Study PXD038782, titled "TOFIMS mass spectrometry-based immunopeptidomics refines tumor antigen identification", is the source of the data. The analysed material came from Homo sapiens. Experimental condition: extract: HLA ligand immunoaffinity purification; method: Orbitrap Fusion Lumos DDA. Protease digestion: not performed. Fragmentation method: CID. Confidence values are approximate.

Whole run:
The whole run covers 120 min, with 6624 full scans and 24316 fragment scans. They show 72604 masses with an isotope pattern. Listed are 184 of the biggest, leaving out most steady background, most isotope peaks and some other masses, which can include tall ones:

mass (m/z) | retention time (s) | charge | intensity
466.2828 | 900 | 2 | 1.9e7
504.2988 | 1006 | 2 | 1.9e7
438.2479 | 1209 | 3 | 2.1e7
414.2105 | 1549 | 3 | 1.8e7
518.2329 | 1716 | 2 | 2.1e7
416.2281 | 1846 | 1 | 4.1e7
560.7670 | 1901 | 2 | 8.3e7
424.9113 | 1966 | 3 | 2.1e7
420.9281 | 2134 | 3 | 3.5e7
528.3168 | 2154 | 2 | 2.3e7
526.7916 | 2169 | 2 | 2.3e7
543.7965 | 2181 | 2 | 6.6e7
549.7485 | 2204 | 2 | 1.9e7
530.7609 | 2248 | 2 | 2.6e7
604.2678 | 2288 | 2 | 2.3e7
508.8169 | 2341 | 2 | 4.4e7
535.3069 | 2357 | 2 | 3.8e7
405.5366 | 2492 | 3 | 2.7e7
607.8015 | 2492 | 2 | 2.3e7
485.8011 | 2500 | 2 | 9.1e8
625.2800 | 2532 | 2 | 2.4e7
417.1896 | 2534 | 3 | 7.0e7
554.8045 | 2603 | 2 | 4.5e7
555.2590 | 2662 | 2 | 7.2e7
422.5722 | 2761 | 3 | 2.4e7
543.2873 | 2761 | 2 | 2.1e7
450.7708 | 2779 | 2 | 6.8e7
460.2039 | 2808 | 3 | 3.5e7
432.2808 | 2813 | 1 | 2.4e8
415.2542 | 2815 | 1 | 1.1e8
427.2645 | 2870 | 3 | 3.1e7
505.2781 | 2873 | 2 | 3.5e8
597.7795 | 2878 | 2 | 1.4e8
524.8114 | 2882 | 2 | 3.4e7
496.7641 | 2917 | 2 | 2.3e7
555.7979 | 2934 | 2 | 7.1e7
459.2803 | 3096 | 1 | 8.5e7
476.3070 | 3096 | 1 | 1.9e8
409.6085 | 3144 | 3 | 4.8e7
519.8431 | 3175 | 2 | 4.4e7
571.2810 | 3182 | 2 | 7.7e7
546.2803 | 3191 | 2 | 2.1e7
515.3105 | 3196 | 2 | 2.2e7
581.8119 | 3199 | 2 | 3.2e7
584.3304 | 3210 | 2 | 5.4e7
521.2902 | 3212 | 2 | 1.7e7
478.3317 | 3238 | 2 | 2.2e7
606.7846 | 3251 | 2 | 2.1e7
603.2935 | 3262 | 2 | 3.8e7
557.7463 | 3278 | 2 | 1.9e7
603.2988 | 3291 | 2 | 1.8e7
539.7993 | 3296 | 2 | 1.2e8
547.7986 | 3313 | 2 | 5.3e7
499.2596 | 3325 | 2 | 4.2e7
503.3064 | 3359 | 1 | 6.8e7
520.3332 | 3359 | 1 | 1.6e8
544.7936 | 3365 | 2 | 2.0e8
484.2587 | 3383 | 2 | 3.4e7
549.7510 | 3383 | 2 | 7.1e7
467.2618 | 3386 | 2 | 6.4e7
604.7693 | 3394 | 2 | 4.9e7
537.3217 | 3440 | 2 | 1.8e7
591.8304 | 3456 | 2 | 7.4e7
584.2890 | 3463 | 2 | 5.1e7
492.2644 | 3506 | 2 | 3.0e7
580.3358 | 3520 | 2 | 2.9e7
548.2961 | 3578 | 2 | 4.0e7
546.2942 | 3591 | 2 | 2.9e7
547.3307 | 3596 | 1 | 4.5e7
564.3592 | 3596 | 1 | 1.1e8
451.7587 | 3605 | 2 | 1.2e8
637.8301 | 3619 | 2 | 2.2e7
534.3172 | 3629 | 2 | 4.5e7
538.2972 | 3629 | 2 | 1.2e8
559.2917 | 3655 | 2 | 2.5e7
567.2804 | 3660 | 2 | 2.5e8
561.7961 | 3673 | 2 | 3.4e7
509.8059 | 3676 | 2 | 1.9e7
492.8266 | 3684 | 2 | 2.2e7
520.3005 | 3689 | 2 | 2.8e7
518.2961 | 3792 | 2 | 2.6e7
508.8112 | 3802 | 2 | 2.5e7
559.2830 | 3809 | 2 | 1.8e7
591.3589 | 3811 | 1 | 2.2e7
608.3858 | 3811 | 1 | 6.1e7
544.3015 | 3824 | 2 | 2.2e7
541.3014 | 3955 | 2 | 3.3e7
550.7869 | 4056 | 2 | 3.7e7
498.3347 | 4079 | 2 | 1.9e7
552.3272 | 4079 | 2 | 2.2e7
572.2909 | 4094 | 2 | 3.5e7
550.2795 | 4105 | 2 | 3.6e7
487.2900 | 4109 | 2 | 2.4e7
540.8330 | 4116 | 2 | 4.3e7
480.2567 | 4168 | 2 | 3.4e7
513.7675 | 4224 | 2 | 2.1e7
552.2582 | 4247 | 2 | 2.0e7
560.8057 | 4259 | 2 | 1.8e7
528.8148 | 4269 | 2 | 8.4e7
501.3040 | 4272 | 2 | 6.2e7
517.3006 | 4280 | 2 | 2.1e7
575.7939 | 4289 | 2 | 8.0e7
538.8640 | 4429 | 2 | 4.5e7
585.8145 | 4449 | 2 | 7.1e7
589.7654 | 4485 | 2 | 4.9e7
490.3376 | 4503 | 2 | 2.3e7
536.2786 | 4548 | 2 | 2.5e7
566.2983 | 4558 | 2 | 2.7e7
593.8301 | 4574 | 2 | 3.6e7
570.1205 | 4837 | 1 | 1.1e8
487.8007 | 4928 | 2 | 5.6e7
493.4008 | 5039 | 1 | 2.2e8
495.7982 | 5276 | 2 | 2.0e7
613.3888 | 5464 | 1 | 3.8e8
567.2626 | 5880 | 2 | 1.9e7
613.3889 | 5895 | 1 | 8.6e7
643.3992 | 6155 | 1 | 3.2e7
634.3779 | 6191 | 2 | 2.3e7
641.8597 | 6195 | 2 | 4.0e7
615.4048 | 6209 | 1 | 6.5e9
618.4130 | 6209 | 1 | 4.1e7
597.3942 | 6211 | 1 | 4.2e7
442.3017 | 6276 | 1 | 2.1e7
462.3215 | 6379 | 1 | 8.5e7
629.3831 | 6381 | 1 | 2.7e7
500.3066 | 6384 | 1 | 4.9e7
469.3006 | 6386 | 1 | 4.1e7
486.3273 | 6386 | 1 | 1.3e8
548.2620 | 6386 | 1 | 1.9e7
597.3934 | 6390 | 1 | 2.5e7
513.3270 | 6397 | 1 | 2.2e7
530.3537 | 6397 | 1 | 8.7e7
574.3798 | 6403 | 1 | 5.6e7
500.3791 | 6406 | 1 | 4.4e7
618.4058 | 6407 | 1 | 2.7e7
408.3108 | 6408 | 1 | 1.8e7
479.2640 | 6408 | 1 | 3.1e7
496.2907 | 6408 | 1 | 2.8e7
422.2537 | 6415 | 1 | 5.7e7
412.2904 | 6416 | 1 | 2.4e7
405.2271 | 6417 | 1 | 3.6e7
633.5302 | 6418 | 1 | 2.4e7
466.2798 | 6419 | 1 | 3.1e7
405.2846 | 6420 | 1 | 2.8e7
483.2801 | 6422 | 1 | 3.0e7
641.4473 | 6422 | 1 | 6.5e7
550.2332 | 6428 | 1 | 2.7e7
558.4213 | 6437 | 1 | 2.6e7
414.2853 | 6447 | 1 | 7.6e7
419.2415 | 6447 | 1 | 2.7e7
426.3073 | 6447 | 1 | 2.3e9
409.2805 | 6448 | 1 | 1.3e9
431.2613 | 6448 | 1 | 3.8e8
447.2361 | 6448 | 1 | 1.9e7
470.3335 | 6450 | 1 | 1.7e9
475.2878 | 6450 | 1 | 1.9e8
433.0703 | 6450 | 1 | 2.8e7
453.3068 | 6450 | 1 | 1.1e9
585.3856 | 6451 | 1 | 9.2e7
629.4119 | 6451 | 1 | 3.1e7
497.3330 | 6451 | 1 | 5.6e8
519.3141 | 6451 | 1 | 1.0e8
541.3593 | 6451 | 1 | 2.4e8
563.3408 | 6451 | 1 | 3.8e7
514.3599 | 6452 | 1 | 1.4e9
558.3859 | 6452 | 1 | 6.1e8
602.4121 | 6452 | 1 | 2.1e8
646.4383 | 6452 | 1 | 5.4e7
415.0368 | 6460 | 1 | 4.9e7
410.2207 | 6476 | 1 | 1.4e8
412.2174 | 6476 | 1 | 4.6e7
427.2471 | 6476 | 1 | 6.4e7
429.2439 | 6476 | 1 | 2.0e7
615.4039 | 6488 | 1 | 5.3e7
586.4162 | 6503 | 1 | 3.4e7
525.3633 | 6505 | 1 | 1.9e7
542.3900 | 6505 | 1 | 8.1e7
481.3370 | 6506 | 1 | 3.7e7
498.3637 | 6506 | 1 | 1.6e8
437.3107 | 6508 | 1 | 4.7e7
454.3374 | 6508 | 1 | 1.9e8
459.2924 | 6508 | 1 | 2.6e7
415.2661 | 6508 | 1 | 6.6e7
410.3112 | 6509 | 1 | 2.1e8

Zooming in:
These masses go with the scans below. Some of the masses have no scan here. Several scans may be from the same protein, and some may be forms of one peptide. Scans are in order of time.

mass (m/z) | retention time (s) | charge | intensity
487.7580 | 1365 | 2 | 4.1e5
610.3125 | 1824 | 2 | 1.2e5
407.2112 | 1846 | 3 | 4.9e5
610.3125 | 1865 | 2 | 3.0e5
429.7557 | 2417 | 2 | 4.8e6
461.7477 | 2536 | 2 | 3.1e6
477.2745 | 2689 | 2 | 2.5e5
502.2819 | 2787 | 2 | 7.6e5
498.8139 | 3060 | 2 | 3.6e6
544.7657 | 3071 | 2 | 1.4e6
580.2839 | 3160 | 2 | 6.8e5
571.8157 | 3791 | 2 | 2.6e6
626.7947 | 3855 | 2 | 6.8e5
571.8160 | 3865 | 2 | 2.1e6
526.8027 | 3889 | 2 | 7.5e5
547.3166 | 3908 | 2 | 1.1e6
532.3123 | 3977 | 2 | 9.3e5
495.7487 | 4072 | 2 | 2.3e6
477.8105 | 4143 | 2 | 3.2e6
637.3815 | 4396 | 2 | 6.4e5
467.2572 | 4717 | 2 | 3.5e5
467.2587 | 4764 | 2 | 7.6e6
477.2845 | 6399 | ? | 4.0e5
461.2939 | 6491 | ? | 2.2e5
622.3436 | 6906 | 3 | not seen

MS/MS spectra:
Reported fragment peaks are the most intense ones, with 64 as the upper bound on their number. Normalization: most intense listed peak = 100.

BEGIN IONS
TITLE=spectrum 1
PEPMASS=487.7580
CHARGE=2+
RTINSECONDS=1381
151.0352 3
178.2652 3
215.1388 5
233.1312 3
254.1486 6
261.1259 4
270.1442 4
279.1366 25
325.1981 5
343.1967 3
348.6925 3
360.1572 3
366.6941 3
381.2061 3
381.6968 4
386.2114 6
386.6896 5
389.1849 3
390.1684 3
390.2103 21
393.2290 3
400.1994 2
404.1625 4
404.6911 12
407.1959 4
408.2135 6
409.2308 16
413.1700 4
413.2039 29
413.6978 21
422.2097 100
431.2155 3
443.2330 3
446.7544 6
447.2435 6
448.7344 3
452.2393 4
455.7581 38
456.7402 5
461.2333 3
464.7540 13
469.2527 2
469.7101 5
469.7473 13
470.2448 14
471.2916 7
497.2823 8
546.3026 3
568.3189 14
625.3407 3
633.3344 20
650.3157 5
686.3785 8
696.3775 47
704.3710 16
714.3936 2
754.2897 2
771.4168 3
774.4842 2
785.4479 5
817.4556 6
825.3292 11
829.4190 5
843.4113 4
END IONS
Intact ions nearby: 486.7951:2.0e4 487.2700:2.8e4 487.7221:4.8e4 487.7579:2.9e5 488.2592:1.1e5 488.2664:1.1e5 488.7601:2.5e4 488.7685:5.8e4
Potential peptides:
1. APRATAQM[Oxidation]L: 99%
Peak annotations: 279.1366 (y2) | 407.1959 (y3) | 650.3157 (y6) | 452.2393 (y8²⁺) | 325.1981 (b3) | 497.2823 (b5) | 568.3189 (b6) | 696.3775 (b7) | 348.6925 (b7²⁺) | 843.4113 (b8) | 422.2097 (b8²⁺) | 215.1388 (y2-CH4SO) | 261.1259 (y2-H2O) | 389.1849 (y3-H2O) | 390.1684 (y3-NH3) | 443.2330 (y8-H2O²⁺) | 413.2039 (b8-H2O²⁺) | 413.6978 (b8-NH3²⁺) | 455.7581 (p-CH4SO²⁺) | 625.3407 (int(PRATAQ))
Probable co-eluting peptide: GTLASVYHK (2+), giving 343.1967 (b4) | 546.3026 (y4) | 633.3344 (y5) | 704.3710 (y6) | 817.4556 (y7) | 829.4190 (b8)

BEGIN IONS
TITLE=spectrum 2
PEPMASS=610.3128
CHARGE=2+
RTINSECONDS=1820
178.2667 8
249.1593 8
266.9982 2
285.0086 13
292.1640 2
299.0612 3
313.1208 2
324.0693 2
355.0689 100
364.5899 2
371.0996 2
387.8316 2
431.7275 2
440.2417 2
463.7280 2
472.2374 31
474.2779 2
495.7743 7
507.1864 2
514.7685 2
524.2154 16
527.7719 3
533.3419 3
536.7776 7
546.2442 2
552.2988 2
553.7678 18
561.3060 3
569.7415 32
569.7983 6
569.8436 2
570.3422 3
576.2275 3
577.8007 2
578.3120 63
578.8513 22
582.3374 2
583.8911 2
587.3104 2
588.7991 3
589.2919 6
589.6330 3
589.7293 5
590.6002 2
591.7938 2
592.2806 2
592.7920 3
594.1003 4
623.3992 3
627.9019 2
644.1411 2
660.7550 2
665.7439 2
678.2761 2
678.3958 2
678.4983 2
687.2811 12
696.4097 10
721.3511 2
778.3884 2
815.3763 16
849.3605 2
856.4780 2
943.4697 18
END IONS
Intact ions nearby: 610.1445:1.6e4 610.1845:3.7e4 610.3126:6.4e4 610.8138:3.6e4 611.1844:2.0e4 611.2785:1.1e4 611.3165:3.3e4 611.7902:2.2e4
Potential peptides:
1. IYKKYPNM[Oxidation]F: 99%
Peak annotations: 313.1208 (y2) | 524.2154 (y4) | 687.2811 (y5) | 815.3763 (y6) | 943.4697 (y7) | 472.2374 (y7²⁺) | 553.7678 (y8²⁺) | 533.3419 (b4) | 696.4097 (b5) | 527.7719 (b8²⁺) | 507.1864 (y4-NH3) | 440.2417 (y7-CH4SO²⁺) | 463.7280 (y7-NH3²⁺) | 678.3958 (b5-H2O) | 249.1593 (a2) | 578.3120 (p-CH4SO²⁺)

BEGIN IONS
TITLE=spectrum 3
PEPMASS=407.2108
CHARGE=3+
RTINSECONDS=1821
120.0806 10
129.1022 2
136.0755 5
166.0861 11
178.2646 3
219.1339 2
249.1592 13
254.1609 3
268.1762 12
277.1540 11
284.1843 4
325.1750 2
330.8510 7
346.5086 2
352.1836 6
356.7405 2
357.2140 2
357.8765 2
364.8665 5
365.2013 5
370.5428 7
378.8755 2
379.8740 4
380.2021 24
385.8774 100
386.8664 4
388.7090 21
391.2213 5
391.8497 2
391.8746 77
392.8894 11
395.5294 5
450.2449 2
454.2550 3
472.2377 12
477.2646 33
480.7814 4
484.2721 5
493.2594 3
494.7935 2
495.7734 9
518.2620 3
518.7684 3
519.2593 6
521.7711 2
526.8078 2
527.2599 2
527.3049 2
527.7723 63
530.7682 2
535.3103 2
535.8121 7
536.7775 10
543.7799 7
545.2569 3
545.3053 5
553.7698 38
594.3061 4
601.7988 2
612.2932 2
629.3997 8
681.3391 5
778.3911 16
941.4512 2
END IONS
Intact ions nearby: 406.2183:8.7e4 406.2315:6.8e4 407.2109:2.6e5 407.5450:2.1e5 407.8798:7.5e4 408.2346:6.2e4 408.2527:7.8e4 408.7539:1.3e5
The same neutral mass as scan 2, in a different charge state and at about the same time. The peaks in common include scan 2's b8²⁺, y7²⁺ and y8²⁺.
Potential peptides:
1. IYKKYPNM[Oxidation]F: 99%
Peak annotations: 166.0861 (y1) | 472.2377 (y7²⁺) | 553.7698 (y8²⁺) | 277.1540 (b2) | 454.2550 (b7²⁺) | 527.7723 (b8²⁺) | 521.7711 (y8-CH4SO²⁺) | 545.2569 (y8-NH3²⁺) | 518.7684 (b8-H2O²⁺) | 519.2593 (b8-NH3²⁺) | 249.1592 (a2) | 385.8774 (p-CH4SO³⁺) | 120.0806 (immonium F) | 136.0755 (immonium Y)

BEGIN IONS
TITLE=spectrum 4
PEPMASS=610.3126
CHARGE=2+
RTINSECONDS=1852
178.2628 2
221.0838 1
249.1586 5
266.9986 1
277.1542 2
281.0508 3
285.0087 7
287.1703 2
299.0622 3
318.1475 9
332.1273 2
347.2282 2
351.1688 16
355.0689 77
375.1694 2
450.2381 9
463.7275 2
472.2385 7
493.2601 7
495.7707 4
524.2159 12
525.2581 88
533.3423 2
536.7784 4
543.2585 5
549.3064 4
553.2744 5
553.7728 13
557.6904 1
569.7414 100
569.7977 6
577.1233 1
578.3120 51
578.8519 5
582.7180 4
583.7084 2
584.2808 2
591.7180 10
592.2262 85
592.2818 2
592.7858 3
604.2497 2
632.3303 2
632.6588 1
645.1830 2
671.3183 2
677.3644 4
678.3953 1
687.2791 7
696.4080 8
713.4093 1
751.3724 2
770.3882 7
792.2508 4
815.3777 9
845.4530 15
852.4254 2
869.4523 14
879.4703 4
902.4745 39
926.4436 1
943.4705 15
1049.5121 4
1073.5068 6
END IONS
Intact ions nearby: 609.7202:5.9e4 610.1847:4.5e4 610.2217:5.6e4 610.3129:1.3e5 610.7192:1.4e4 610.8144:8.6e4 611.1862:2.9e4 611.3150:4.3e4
The same neutral mass as scan 3, in a different charge state. Recurring here: scan 3's b2, y7²⁺ and y8²⁺.
Potential peptides:
1. IYKKYPNM[Oxidation]F: 90%
Peak annotations: 524.2159 (y4) | 687.2791 (y5) | 815.3777 (y6) | 943.4705 (y7) | 472.2385 (y7²⁺) | 553.7728 (y8²⁺) | 277.1542 (b2) | 533.3423 (b4) | 696.4080 (b5) | 751.3724 (y6-CH4SO) | 879.4703 (y7-CH4SO) | 926.4436 (y7-NH3) | 463.7275 (y7-NH3²⁺) | 678.3953 (b5-H2O) | 249.1586 (a2) | 578.3120 (p-CH4SO²⁺)

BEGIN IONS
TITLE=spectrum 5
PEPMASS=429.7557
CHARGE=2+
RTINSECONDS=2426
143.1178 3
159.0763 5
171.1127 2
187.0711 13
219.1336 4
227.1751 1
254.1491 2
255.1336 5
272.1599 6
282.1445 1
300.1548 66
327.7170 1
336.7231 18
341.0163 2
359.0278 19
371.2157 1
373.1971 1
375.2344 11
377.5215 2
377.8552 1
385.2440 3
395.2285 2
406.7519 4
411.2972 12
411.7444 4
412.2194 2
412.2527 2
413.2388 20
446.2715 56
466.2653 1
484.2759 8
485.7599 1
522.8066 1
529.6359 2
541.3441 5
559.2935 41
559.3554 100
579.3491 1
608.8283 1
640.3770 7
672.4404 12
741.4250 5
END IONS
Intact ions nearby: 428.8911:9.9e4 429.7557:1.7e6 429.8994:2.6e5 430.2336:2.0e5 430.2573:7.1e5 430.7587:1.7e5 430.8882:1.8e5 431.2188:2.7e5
Potential peptides:
1. DAILARTV: 99%
Peak annotations: 219.1336 (y2) | 375.2344 (y3) | 446.2715 (y4) | 559.3554 (y5) | 672.4404 (y6) | 336.7231 (y6²⁺) | 187.0711 (b2) | 300.1548 (b3) | 413.2388 (b4) | 484.2759 (b5) | 640.3770 (b6) | 741.4250 (b7) | 371.2157 (b7²⁺) | 541.3441 (y5-H2O) | 327.7170 (y6-H2O²⁺) | 282.1445 (b3-H2O) | 395.2285 (b4-H2O) | 466.2653 (b5-H2O) | 159.0763 (a2) | 272.1599 (a3) | 385.2440 (a4) | 227.1751 (int(IL))

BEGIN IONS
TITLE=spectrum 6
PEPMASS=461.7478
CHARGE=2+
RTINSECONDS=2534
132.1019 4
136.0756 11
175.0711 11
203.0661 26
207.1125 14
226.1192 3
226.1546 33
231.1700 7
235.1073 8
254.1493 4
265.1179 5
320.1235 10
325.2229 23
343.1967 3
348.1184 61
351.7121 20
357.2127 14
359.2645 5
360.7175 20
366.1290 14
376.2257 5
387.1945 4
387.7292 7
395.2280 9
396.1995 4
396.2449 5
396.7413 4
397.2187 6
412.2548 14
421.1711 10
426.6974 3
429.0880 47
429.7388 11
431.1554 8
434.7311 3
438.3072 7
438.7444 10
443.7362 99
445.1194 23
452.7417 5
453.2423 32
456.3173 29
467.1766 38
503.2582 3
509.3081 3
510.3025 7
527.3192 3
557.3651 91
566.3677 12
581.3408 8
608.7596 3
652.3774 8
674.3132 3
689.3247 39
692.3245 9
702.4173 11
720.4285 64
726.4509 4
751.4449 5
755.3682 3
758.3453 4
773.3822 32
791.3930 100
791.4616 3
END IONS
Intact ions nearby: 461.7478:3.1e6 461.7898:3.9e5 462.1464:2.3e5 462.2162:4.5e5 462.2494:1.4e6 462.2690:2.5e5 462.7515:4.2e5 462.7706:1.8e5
Potential peptides:
1. DSYTPKVI: 99%
Peak annotations: 132.1019 (y1) | 231.1700 (y2) | 359.2645 (y3) | 456.3173 (y4) | 557.3651 (y5) | 720.4285 (y6) | 360.7175 (y6²⁺) | 203.0661 (b2) | 366.1290 (b3) | 467.1766 (b4) | 692.3245 (b6) | 791.3930 (b7) | 396.1995 (b7²⁺) | 702.4173 (y6-H2O) | 351.7121 (y6-H2O²⁺) | 395.2280 (y7-H2O²⁺) | 348.1184 (b3-H2O) | 674.3132 (b6-H2O) | 773.3822 (b7-H2O) | 387.1945 (b7-H2O²⁺) | 175.0711 (a2) | 452.7417 (p-H2O²⁺) | 226.1546 (int(PK)) | 265.1179 (int(YT)) | 136.0756 (immonium Y)
Probable co-eluting peptide: VPKLQPQI (2+), giving 325.2229 (b3) | 357.2127 (y3) | 438.3072 (b4) | 566.3677 (b5) | 726.4509 (y6)

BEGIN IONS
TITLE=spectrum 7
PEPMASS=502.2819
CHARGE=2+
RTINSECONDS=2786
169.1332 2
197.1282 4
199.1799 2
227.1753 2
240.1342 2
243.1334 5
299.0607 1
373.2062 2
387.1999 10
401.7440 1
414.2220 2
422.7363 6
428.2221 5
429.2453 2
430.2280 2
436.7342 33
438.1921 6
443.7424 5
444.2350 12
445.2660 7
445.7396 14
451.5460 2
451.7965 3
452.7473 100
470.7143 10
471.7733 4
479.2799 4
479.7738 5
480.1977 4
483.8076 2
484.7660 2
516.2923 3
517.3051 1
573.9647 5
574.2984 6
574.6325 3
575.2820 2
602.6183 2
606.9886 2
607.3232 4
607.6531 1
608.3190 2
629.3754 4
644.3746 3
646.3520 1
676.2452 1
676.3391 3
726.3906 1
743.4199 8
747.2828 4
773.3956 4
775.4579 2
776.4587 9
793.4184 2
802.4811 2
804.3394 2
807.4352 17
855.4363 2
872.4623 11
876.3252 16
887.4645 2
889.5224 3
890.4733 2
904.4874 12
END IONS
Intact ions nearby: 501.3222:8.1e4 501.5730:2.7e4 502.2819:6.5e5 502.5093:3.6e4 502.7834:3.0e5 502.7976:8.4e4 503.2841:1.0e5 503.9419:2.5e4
Potential peptides:
1. VPYRLNEI: 99%
Peak annotations: 644.3746 (y5) | 807.4352 (y6) | 904.4874 (y7) | 452.7473 (y7²⁺) | 197.1282 (b2) | 516.2923 (b4) | 629.3754 (b5) | 743.4199 (b6) | 872.4623 (b7) | 436.7342 (b7²⁺) | 243.1334 (y2-H2O) | 887.4645 (y7-NH3) | 443.7424 (y7-H2O²⁺) | 444.2350 (y7-NH3²⁺) | 726.3906 (b6-NH3) | 855.4363 (b7-NH3) | 428.2221 (b7-NH3²⁺) | 169.1332 (a2) | 773.3956 (int(PYRLNE))

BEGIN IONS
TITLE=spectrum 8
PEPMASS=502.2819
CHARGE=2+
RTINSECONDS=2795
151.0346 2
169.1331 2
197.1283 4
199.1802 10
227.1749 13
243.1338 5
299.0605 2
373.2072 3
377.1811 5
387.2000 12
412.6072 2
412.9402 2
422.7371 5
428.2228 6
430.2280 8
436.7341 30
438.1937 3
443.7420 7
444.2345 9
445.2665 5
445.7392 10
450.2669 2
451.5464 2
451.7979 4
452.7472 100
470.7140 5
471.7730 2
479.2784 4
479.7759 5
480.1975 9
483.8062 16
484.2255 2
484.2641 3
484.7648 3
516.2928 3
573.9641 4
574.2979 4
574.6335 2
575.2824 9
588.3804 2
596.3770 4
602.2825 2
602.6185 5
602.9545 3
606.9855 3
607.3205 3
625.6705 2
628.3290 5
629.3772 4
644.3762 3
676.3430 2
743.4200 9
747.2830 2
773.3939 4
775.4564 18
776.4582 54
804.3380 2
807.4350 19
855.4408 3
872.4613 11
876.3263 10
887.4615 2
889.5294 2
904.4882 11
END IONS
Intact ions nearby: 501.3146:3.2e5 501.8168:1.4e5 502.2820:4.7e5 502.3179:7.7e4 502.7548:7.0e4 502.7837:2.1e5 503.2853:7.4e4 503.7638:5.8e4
The same precursor as scan 7 and at about the same time. Shared peaks include that scan's b5, b6, b7, b7²⁺, y5, y6, y7 and y7²⁺.
Potential peptides:
1. VPYRLNEI: 99%
Peak annotations: 644.3762 (y5) | 807.4350 (y6) | 904.4882 (y7) | 452.7472 (y7²⁺) | 197.1283 (b2) | 516.2928 (b4) | 629.3772 (b5) | 743.4200 (b6) | 872.4613 (b7) | 436.7341 (b7²⁺) | 243.1338 (y2-H2O) | 887.4615 (y7-NH3) | 443.7420 (y7-H2O²⁺) | 444.2345 (y7-NH3²⁺) | 855.4408 (b7-NH3) | 428.2228 (b7-NH3²⁺) | 169.1331 (a2) | 773.3939 (int(PYRLNE))

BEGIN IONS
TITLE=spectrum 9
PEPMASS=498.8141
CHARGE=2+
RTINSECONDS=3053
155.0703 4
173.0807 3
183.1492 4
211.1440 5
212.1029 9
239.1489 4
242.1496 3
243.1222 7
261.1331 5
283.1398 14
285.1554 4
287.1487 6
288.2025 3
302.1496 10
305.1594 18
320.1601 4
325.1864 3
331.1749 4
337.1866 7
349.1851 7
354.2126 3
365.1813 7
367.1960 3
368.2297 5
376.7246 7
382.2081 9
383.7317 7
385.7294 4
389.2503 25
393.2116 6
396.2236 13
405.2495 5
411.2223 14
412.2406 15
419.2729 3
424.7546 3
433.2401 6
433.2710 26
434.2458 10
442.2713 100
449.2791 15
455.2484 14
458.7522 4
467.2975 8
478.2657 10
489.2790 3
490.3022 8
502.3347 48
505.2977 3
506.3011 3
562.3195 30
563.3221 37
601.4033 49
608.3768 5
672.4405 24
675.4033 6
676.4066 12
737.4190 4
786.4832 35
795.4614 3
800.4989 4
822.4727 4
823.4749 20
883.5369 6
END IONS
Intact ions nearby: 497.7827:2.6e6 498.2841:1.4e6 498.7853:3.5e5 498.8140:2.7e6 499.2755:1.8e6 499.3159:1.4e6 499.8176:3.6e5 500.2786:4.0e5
Potential peptides:
1. LPNAVITRI: 99%
Peak annotations: 288.2025 (y2) | 389.2503 (y3) | 502.3347 (y4) | 601.4033 (y5) | 672.4405 (y6) | 786.4832 (y7) | 883.5369 (y8) | 442.2713 (y8²⁺) | 211.1440 (b2) | 325.1864 (b3) | 396.2236 (b4) | 608.3768 (b6) | 433.2710 (b8²⁺) | 478.2657 (b5-NH3) | 424.7546 (b8-NH3²⁺) | 183.1492 (a2) | 368.2297 (a4) | 490.3022 (p-NH3²⁺) | 212.1029 (int(PN)) | 283.1398 (int(PNA)) | 285.1554 (int(NAV)) | 382.2081 (int(PNAV))

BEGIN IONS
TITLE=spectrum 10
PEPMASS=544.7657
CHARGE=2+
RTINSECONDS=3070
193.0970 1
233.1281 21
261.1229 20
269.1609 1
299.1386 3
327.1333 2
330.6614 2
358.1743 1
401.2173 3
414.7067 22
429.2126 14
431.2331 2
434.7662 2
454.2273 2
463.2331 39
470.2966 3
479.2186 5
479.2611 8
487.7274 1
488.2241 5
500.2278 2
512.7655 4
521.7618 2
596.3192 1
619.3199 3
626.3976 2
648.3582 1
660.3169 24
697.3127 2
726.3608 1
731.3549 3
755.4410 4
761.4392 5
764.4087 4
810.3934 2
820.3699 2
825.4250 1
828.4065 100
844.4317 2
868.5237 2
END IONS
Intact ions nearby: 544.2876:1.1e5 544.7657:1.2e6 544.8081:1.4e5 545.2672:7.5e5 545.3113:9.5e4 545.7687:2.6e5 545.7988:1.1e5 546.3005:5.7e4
Potential peptides:
1. YPPAPFM[Oxidation]HI: 99%
Peak annotations: 269.1609 (y2) | 660.3169 (y5) | 330.6614 (y5²⁺) | 731.3549 (y6) | 828.4065 (y7) | 414.7067 (y7²⁺) | 463.2331 (y8²⁺) | 261.1229 (b2) | 358.1743 (b3) | 429.2126 (b4) | 820.3699 (b7) | 479.2186 (b8²⁺) | 596.3192 (y5-CH4SO) | 764.4087 (y7-CH4SO) | 431.2331 (y8-CH4SO²⁺) | 233.1281 (a2) | 401.2173 (a4) | 512.7655 (p-CH4SO²⁺) | 697.3127 (int(PAPFM[Oxidation]H))

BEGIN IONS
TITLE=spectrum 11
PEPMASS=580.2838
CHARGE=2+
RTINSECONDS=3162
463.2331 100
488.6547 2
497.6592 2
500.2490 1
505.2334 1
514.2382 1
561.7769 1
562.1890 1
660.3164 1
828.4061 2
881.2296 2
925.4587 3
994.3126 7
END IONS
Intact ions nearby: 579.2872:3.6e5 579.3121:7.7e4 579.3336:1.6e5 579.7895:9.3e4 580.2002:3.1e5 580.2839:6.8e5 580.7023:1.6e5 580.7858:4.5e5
Relative to scan 10, this peptide measures about 71.04 Da heavier. The peaks in common include that scan's y5, y7 and y8²⁺. Shifted by that mass: scan 10's b4 to 500.2490 (b5 here).
Potential peptides:
1. AYPPAPFM[Oxidation]HI: 90%
Peak annotations: 660.3164 (y5) | 828.4061 (y7) | 925.4587 (y8) | 463.2331 (y8²⁺) | 500.2490 (b5)

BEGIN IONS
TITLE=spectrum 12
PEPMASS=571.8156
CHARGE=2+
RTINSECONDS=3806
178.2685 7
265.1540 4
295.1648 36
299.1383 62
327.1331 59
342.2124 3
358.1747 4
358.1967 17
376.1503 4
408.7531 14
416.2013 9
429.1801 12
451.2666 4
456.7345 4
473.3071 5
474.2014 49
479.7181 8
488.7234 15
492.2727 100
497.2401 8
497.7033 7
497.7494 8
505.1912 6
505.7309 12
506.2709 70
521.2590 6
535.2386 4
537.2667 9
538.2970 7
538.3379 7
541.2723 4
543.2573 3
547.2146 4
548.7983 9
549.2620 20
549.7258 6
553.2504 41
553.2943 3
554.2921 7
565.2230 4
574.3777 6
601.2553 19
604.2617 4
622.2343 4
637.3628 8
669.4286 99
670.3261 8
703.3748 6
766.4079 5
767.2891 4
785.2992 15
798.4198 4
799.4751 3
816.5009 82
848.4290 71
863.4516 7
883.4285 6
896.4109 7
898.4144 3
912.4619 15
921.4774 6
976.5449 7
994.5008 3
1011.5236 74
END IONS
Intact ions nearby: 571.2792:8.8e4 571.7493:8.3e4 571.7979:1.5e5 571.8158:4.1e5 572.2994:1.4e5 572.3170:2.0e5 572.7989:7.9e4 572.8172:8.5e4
Potential peptides:
1. YYFPVKNVI: 99%
Peak annotations: 473.3071 (y4) | 669.4286 (y6) | 816.5009 (y7) | 408.7531 (y7²⁺) | 327.1331 (b2) | 474.2014 (b3) | 670.3261 (b5) | 798.4198 (b6) | 912.4619 (b7) | 456.7345 (b7²⁺) | 1011.5236 (b8) | 506.2709 (b8²⁺) | 799.4751 (y7-NH3) | 553.2504 (b4-H2O) | 994.5008 (b8-NH3) | 497.7494 (b8-NH3²⁺) | 299.1383 (a2) | 342.2124 (int(VKN)) | 538.3379 (int(PVKNV))

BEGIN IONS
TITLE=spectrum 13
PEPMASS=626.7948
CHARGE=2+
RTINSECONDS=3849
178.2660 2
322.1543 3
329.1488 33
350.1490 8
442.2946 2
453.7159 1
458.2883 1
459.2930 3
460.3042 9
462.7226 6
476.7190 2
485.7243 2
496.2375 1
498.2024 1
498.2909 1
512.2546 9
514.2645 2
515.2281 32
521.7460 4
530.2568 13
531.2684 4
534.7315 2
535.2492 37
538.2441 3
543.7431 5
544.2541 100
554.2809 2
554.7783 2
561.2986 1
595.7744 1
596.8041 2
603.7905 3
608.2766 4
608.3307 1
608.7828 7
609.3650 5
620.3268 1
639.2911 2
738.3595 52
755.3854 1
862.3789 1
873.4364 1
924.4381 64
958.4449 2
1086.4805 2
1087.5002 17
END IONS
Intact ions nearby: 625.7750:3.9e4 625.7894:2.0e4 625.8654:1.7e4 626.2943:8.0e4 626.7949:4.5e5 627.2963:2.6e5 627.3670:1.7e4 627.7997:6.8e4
Potential peptides:
1. RYAM[Oxidation]TVWYF: 99%
Peak annotations: 329.1488 (y2) | 515.2281 (y3) | 862.3789 (y6) | 538.2441 (b4) | 639.2911 (b5) | 738.3595 (b6) | 924.4381 (b7) | 462.7226 (b7²⁺) | 1087.5002 (b8) | 544.2541 (b8²⁺) | 453.7159 (b7-H2O²⁺) | 535.2492 (b8-H2O²⁺) | 322.1543 (int(WY-CO)) | 350.1490 (int(WY))

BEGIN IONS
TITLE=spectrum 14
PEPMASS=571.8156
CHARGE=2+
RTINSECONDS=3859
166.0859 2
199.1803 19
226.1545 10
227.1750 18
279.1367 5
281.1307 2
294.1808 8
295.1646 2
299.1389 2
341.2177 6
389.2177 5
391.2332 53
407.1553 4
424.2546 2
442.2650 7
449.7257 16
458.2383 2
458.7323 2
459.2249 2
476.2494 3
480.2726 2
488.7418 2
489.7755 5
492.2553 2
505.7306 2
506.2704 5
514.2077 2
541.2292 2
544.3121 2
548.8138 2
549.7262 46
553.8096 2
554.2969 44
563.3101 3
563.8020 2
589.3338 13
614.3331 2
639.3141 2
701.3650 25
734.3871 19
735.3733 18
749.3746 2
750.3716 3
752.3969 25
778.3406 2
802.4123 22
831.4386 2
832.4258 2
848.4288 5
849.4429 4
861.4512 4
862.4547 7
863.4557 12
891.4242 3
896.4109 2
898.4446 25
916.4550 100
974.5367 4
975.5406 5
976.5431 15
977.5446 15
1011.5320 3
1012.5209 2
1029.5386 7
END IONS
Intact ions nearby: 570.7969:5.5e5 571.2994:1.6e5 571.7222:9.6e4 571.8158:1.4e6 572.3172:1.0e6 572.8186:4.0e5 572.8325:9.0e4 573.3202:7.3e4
Potential peptides:
1. ILNTFYPKF: 99%
Peak annotations: 166.0859 (y1) | 294.1808 (y2) | 391.2332 (y3) | 554.2969 (y4) | 701.3650 (y5) | 802.4123 (y6) | 916.4550 (y7) | 458.7323 (y7²⁺) | 1029.5386 (y8) | 227.1750 (b2) | 341.2177 (b3) | 442.2650 (b4) | 589.3338 (b5) | 752.3969 (b6) | 849.4429 (b7) | 977.5446 (b8) | 898.4446 (y7-H2O) | 449.7257 (y7-H2O²⁺) | 1011.5320 (y8-H2O) | 1012.5209 (y8-NH3) | 506.2704 (y8-H2O²⁺) | 424.2546 (b4-H2O) | 734.3871 (b6-H2O) | 735.3733 (b6-NH3) | 831.4386 (b7-H2O) | 832.4258 (b7-NH3) | 480.2726 (b8-H2O²⁺) | 199.1803 (a2) | 226.1545 (int(PK)) | 389.2177 (int(YPK)) | 476.2494 (int(LNTF))

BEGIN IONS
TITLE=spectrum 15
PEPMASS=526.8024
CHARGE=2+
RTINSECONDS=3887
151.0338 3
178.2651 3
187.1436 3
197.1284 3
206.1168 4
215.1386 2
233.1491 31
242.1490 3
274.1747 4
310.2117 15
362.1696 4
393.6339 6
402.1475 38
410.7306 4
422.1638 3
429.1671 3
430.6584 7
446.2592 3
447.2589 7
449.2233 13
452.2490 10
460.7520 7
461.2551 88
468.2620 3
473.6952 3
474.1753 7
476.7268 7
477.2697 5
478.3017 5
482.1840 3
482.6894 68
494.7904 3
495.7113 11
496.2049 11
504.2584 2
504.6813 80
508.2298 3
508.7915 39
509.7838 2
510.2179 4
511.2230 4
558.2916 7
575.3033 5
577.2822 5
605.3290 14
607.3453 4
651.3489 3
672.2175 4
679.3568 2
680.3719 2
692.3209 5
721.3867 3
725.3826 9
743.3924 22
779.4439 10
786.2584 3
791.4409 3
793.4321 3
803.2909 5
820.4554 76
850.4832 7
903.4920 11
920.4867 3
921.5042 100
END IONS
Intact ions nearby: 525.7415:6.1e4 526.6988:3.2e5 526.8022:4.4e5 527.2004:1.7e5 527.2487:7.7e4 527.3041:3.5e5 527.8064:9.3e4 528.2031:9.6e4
Potential peptides:
1. VPLPAENVTI: 99%
Peak annotations: 233.1491 (y2) | 446.2592 (y4) | 575.3033 (y5) | 743.3924 (y7) | 197.1284 (b2) | 310.2117 (b3) | 478.3017 (b5) | 607.3453 (b6) | 721.3867 (b7) | 820.4554 (b8) | 921.5042 (b9) | 215.1386 (y2-H2O) | 725.3826 (y7-H2O) | 903.4920 (b9-H2O)

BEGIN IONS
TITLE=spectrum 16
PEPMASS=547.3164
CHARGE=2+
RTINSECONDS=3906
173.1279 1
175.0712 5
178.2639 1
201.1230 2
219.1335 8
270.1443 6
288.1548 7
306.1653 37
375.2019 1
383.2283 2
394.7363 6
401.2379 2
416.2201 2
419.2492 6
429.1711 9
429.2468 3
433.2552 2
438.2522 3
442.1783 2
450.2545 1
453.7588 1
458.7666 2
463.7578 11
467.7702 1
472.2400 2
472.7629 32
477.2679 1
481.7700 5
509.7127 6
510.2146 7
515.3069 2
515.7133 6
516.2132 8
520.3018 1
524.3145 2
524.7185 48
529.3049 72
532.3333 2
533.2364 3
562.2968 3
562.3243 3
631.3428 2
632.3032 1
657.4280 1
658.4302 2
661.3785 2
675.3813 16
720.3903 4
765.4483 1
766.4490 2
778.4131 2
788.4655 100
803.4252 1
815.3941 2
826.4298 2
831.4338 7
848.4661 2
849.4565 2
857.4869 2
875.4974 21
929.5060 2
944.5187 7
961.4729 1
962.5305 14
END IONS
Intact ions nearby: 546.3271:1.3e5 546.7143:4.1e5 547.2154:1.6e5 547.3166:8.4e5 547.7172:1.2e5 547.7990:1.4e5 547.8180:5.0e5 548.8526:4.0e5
Potential peptides:
1. RYLELISSI: 99%
Peak annotations: 219.1335 (y2) | 306.1653 (y3) | 419.2492 (y4) | 532.3333 (y5) | 661.3785 (y6) | 433.2552 (b3) | 562.2968 (b4) | 675.3813 (b5) | 788.4655 (b6) | 394.7363 (b6²⁺) | 875.4974 (b7) | 438.2522 (b7²⁺) | 962.5305 (b8) | 481.7700 (b8²⁺) | 201.1230 (y2-H2O) | 288.1548 (y3-H2O) | 401.2379 (y4-H2O) | 857.4869 (b7-H2O) | 429.2468 (b7-H2O²⁺) | 944.5187 (b8-H2O) | 472.7629 (b8-H2O²⁺) | 175.0712 (int(SS))

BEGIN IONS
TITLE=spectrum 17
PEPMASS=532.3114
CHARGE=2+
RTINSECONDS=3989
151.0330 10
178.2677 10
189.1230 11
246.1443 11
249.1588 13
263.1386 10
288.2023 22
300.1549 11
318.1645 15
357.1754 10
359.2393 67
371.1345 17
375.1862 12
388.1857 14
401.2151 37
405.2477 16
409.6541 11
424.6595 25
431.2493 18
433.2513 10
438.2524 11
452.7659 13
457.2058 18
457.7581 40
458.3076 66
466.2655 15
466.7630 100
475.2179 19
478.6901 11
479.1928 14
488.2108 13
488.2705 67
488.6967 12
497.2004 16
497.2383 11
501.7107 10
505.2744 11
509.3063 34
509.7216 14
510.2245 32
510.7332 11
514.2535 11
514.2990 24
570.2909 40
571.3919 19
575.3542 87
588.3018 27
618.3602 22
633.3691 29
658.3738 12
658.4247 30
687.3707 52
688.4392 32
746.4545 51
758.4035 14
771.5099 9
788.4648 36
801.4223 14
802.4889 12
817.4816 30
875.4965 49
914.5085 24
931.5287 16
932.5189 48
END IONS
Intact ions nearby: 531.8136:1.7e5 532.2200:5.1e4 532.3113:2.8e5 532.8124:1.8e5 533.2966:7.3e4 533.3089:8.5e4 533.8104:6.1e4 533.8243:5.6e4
Potential peptides:
1. EYLSLVARL: 95%
Peak annotations: 288.2023 (y2) | 359.2393 (y3) | 458.3076 (y4) | 571.3919 (y5) | 658.4247 (y6) | 771.5099 (y7) | 932.5189 (b8) | 466.7630 (b8²⁺) | 388.1857 (b3-H2O) | 475.2179 (b4-H2O) | 588.3018 (b5-H2O) | 687.3707 (b6-H2O) | 758.4035 (b7-H2O) | 914.5085 (b8-H2O) | 457.7581 (b8-H2O²⁺)
Probable co-eluting peptide: IYGLLKNPF (2+), giving 263.1386 (y2) | 505.2744 (y4) | 618.3602 (y5) | 688.4392 (b6) | 788.4648 (y7)

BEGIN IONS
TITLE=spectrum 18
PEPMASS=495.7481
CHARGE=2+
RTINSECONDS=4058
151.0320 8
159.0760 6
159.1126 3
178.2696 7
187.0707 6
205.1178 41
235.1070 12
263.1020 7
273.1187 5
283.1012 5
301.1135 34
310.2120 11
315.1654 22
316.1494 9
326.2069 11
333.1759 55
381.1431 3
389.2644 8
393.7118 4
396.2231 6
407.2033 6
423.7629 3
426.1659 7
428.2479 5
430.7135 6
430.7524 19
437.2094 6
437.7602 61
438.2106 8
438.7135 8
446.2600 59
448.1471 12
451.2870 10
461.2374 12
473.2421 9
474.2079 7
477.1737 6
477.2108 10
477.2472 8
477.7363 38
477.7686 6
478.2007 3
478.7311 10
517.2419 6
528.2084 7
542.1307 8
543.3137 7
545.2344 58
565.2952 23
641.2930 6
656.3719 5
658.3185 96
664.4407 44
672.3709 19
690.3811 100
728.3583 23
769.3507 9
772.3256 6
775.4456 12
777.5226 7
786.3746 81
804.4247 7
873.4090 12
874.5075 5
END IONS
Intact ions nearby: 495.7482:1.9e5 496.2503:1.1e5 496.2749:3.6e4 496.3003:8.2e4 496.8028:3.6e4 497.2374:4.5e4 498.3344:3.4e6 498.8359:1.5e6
Potential peptides:
1. DANPFLQSV: 99%
Peak annotations: 205.1178 (y2) | 333.1759 (y3) | 446.2600 (y4) | 690.3811 (y6) | 804.4247 (y7) | 187.0707 (b2) | 301.1135 (b3) | 545.2344 (b5) | 658.3185 (b6) | 786.3746 (b7) | 873.4090 (b8) | 315.1654 (y3-H2O) | 316.1494 (y3-NH3) | 428.2479 (y4-H2O) | 672.3709 (y6-H2O) | 283.1012 (b3-H2O) | 381.1431 (b4-NH3) | 528.2084 (b5-NH3) | 641.2930 (b6-NH3) | 769.3507 (b7-NH3) | 159.0760 (a2) | 273.1187 (a3) | 517.2419 (a5)

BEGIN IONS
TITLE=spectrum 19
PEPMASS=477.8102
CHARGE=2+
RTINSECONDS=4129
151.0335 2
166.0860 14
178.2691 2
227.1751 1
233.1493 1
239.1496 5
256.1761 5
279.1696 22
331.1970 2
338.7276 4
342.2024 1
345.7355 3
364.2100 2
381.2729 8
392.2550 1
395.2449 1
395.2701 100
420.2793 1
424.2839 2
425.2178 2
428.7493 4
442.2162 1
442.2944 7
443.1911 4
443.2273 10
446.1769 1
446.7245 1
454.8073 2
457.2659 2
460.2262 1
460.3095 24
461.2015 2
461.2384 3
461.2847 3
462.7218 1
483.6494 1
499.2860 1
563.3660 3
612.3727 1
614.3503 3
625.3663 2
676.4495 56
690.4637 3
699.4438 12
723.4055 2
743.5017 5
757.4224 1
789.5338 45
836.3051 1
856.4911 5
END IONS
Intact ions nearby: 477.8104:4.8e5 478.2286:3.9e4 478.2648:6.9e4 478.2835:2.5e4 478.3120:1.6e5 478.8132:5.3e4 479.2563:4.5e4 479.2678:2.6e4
Potential peptides:
1. VRPPLIIF: 95%
Peak annotations: 166.0860 (y1) | 279.1696 (y2) | 392.2550 (y3) | 699.4438 (y6) | 256.1761 (b2) | 563.3660 (b5) | 676.4495 (b6) | 338.7276 (b6²⁺) | 789.5338 (b7) | 395.2701 (b7²⁺) | 239.1496 (b2-NH3) | 227.1751 (int(LI))

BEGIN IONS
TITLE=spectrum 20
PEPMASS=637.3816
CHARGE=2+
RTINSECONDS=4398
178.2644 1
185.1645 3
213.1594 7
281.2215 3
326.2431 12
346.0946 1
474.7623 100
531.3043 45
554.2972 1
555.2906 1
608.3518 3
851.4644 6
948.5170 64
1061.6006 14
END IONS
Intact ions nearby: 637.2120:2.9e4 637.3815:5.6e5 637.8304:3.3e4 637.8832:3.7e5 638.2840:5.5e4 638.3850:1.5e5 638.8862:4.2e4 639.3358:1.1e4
Potential peptides:
1. VILPPLSPYFK: 90%
Peak annotations: 554.2972 (y4) | 851.4644 (y7) | 948.5170 (y8) | 474.7623 (y8²⁺) | 1061.6006 (y9) | 531.3043 (y9²⁺) | 213.1594 (b2) | 326.2431 (b3) | 185.1645 (a2)

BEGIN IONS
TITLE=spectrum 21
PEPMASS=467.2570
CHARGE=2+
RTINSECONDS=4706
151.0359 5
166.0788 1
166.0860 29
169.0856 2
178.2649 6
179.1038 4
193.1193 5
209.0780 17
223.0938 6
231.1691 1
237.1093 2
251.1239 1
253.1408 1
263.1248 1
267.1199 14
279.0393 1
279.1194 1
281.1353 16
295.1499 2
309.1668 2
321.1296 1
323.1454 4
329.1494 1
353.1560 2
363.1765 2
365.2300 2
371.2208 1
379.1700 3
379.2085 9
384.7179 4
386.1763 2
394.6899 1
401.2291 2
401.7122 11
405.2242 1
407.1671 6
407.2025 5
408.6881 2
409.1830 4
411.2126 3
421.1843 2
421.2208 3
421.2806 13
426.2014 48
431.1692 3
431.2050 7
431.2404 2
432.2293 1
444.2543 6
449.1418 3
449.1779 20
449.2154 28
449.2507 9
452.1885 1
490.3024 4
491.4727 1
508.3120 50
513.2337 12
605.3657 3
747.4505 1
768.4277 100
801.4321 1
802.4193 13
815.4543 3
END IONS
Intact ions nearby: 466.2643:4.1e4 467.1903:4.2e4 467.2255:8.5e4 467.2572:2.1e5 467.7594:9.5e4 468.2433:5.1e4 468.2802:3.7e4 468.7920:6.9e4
Potential peptides:
1. LPPLSPYF: 95%
Peak annotations: 166.0860 (y1) | 329.1494 (y2) | 426.2014 (y3) | 513.2337 (y4) | 421.2806 (b4) | 508.3120 (b5) | 605.3657 (b6) | 768.4277 (b7) | 802.4193 (y7-H2O) | 490.3024 (b5-H2O)

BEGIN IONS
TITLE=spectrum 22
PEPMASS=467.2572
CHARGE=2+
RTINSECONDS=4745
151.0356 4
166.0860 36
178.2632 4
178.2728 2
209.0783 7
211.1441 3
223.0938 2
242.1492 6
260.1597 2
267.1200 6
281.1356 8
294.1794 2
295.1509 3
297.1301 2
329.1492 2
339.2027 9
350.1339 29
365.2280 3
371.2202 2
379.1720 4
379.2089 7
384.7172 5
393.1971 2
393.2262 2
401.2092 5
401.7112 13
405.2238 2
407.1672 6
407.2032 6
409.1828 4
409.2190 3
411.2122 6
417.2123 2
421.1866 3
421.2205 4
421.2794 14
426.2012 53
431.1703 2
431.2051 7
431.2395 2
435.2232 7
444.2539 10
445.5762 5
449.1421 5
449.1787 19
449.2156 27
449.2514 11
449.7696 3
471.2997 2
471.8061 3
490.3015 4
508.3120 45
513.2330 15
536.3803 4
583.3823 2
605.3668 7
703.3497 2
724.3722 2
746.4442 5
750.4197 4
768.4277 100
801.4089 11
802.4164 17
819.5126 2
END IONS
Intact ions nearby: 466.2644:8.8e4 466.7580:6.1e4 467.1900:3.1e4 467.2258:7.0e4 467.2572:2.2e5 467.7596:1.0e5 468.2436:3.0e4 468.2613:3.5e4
The same precursor as scan 21. Shared peaks include that scan's b4, b5, b6, b7, y1, y2, y3 and y4.
Potential peptides:
1. LPPLSPYF: 99%
Peak annotations: 166.0860 (y1) | 329.1492 (y2) | 426.2012 (y3) | 513.2330 (y4) | 211.1441 (b2) | 421.2794 (b4) | 508.3120 (b5) | 605.3668 (b6) | 768.4277 (b7) | 802.4164 (y7-H2O) | 490.3015 (b5-H2O) | 750.4197 (b7-H2O)

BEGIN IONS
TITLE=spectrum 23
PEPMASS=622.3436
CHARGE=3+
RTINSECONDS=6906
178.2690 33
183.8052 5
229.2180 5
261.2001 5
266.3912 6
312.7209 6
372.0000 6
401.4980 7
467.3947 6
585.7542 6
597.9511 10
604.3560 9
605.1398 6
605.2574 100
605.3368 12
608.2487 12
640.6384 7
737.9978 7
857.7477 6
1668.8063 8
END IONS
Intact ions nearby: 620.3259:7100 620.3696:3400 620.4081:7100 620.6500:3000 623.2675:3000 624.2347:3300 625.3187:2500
Potential peptides: unidentified

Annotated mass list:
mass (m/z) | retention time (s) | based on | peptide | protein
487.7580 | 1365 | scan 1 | APRATAQM[Oxidation]L | LBP
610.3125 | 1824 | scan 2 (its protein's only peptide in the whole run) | IYKKYPNM[Oxidation]F | AHCYL2 (rests on one peptide)
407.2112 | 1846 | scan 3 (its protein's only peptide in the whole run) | IYKKYPNM[Oxidation]F | AHCYL2 (rests on one peptide)
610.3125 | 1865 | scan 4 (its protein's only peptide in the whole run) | IYKKYPNM[Oxidation]F | AHCYL2 (rests on one peptide)
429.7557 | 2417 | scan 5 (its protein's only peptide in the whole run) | DAILARTV | LAMB2 (rests on one peptide)
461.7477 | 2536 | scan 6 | DSYTPKVI | SARAF
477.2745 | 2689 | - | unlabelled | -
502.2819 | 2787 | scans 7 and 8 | VPYRLNEI | AGL
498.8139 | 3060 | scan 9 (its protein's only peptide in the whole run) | LPNAVITRI | POLE3 (rests on one peptide)
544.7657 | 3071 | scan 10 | YPPAPFM[Oxidation]HI | UBAP2L
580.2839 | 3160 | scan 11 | AYPPAPFM[Oxidation]HI | UBAP2L
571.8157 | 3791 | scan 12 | YYFPVKNVI | SF3B3
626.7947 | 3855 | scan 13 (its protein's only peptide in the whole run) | RYAM[Oxidation]TVWYF | EGLN3 (rests on one peptide)
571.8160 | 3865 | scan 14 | ILNTFYPKF | LBP
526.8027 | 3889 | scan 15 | VPLPAENVTI | UBAP2L
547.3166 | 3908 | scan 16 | RYLELISSI | IFT122
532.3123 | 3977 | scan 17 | EYLSLVARL | MED15
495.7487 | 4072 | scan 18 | DANPFLQSV | MED15
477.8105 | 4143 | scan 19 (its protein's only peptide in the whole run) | VRPPLIIF | ENPP2 (rests on one peptide)
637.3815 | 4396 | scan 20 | VILPPLSPYFK | NDUFA3
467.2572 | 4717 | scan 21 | LPPLSPYF | NDUFA3
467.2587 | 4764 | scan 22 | LPPLSPYF | NDUFA3
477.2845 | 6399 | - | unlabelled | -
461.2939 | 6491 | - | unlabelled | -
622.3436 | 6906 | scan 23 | unlabelled | -

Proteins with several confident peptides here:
- Scans 1 and 14: 2 peptides of Lipopolysaccharide-binding protein (LBP, P18428). These scans cover residues 235-243 and 432-440 of its 481 residues.
- Scans 10, 11 and 15: 3 peptides of Ubiquitin-associated protein 2-like (UBAP2L, Q14157). These scans cover residues 267-276 and 1026-1035 of its 1087 residues.
- Scans 17 and 18: 2 peptides of Mediator of RNA polymerase II transcription subunit 15 (MED15, Q96RN5). These scans cover residues 54-62 and 744-752 of its 788 residues.
- Scans 20, 21 and 22: 2 peptides of NADH dehydrogenase [ubiquinone] 1 alpha subcomplex subunit 3 (NDUFA3, O95167). These scans cover residues 30-40 of its 84 residues.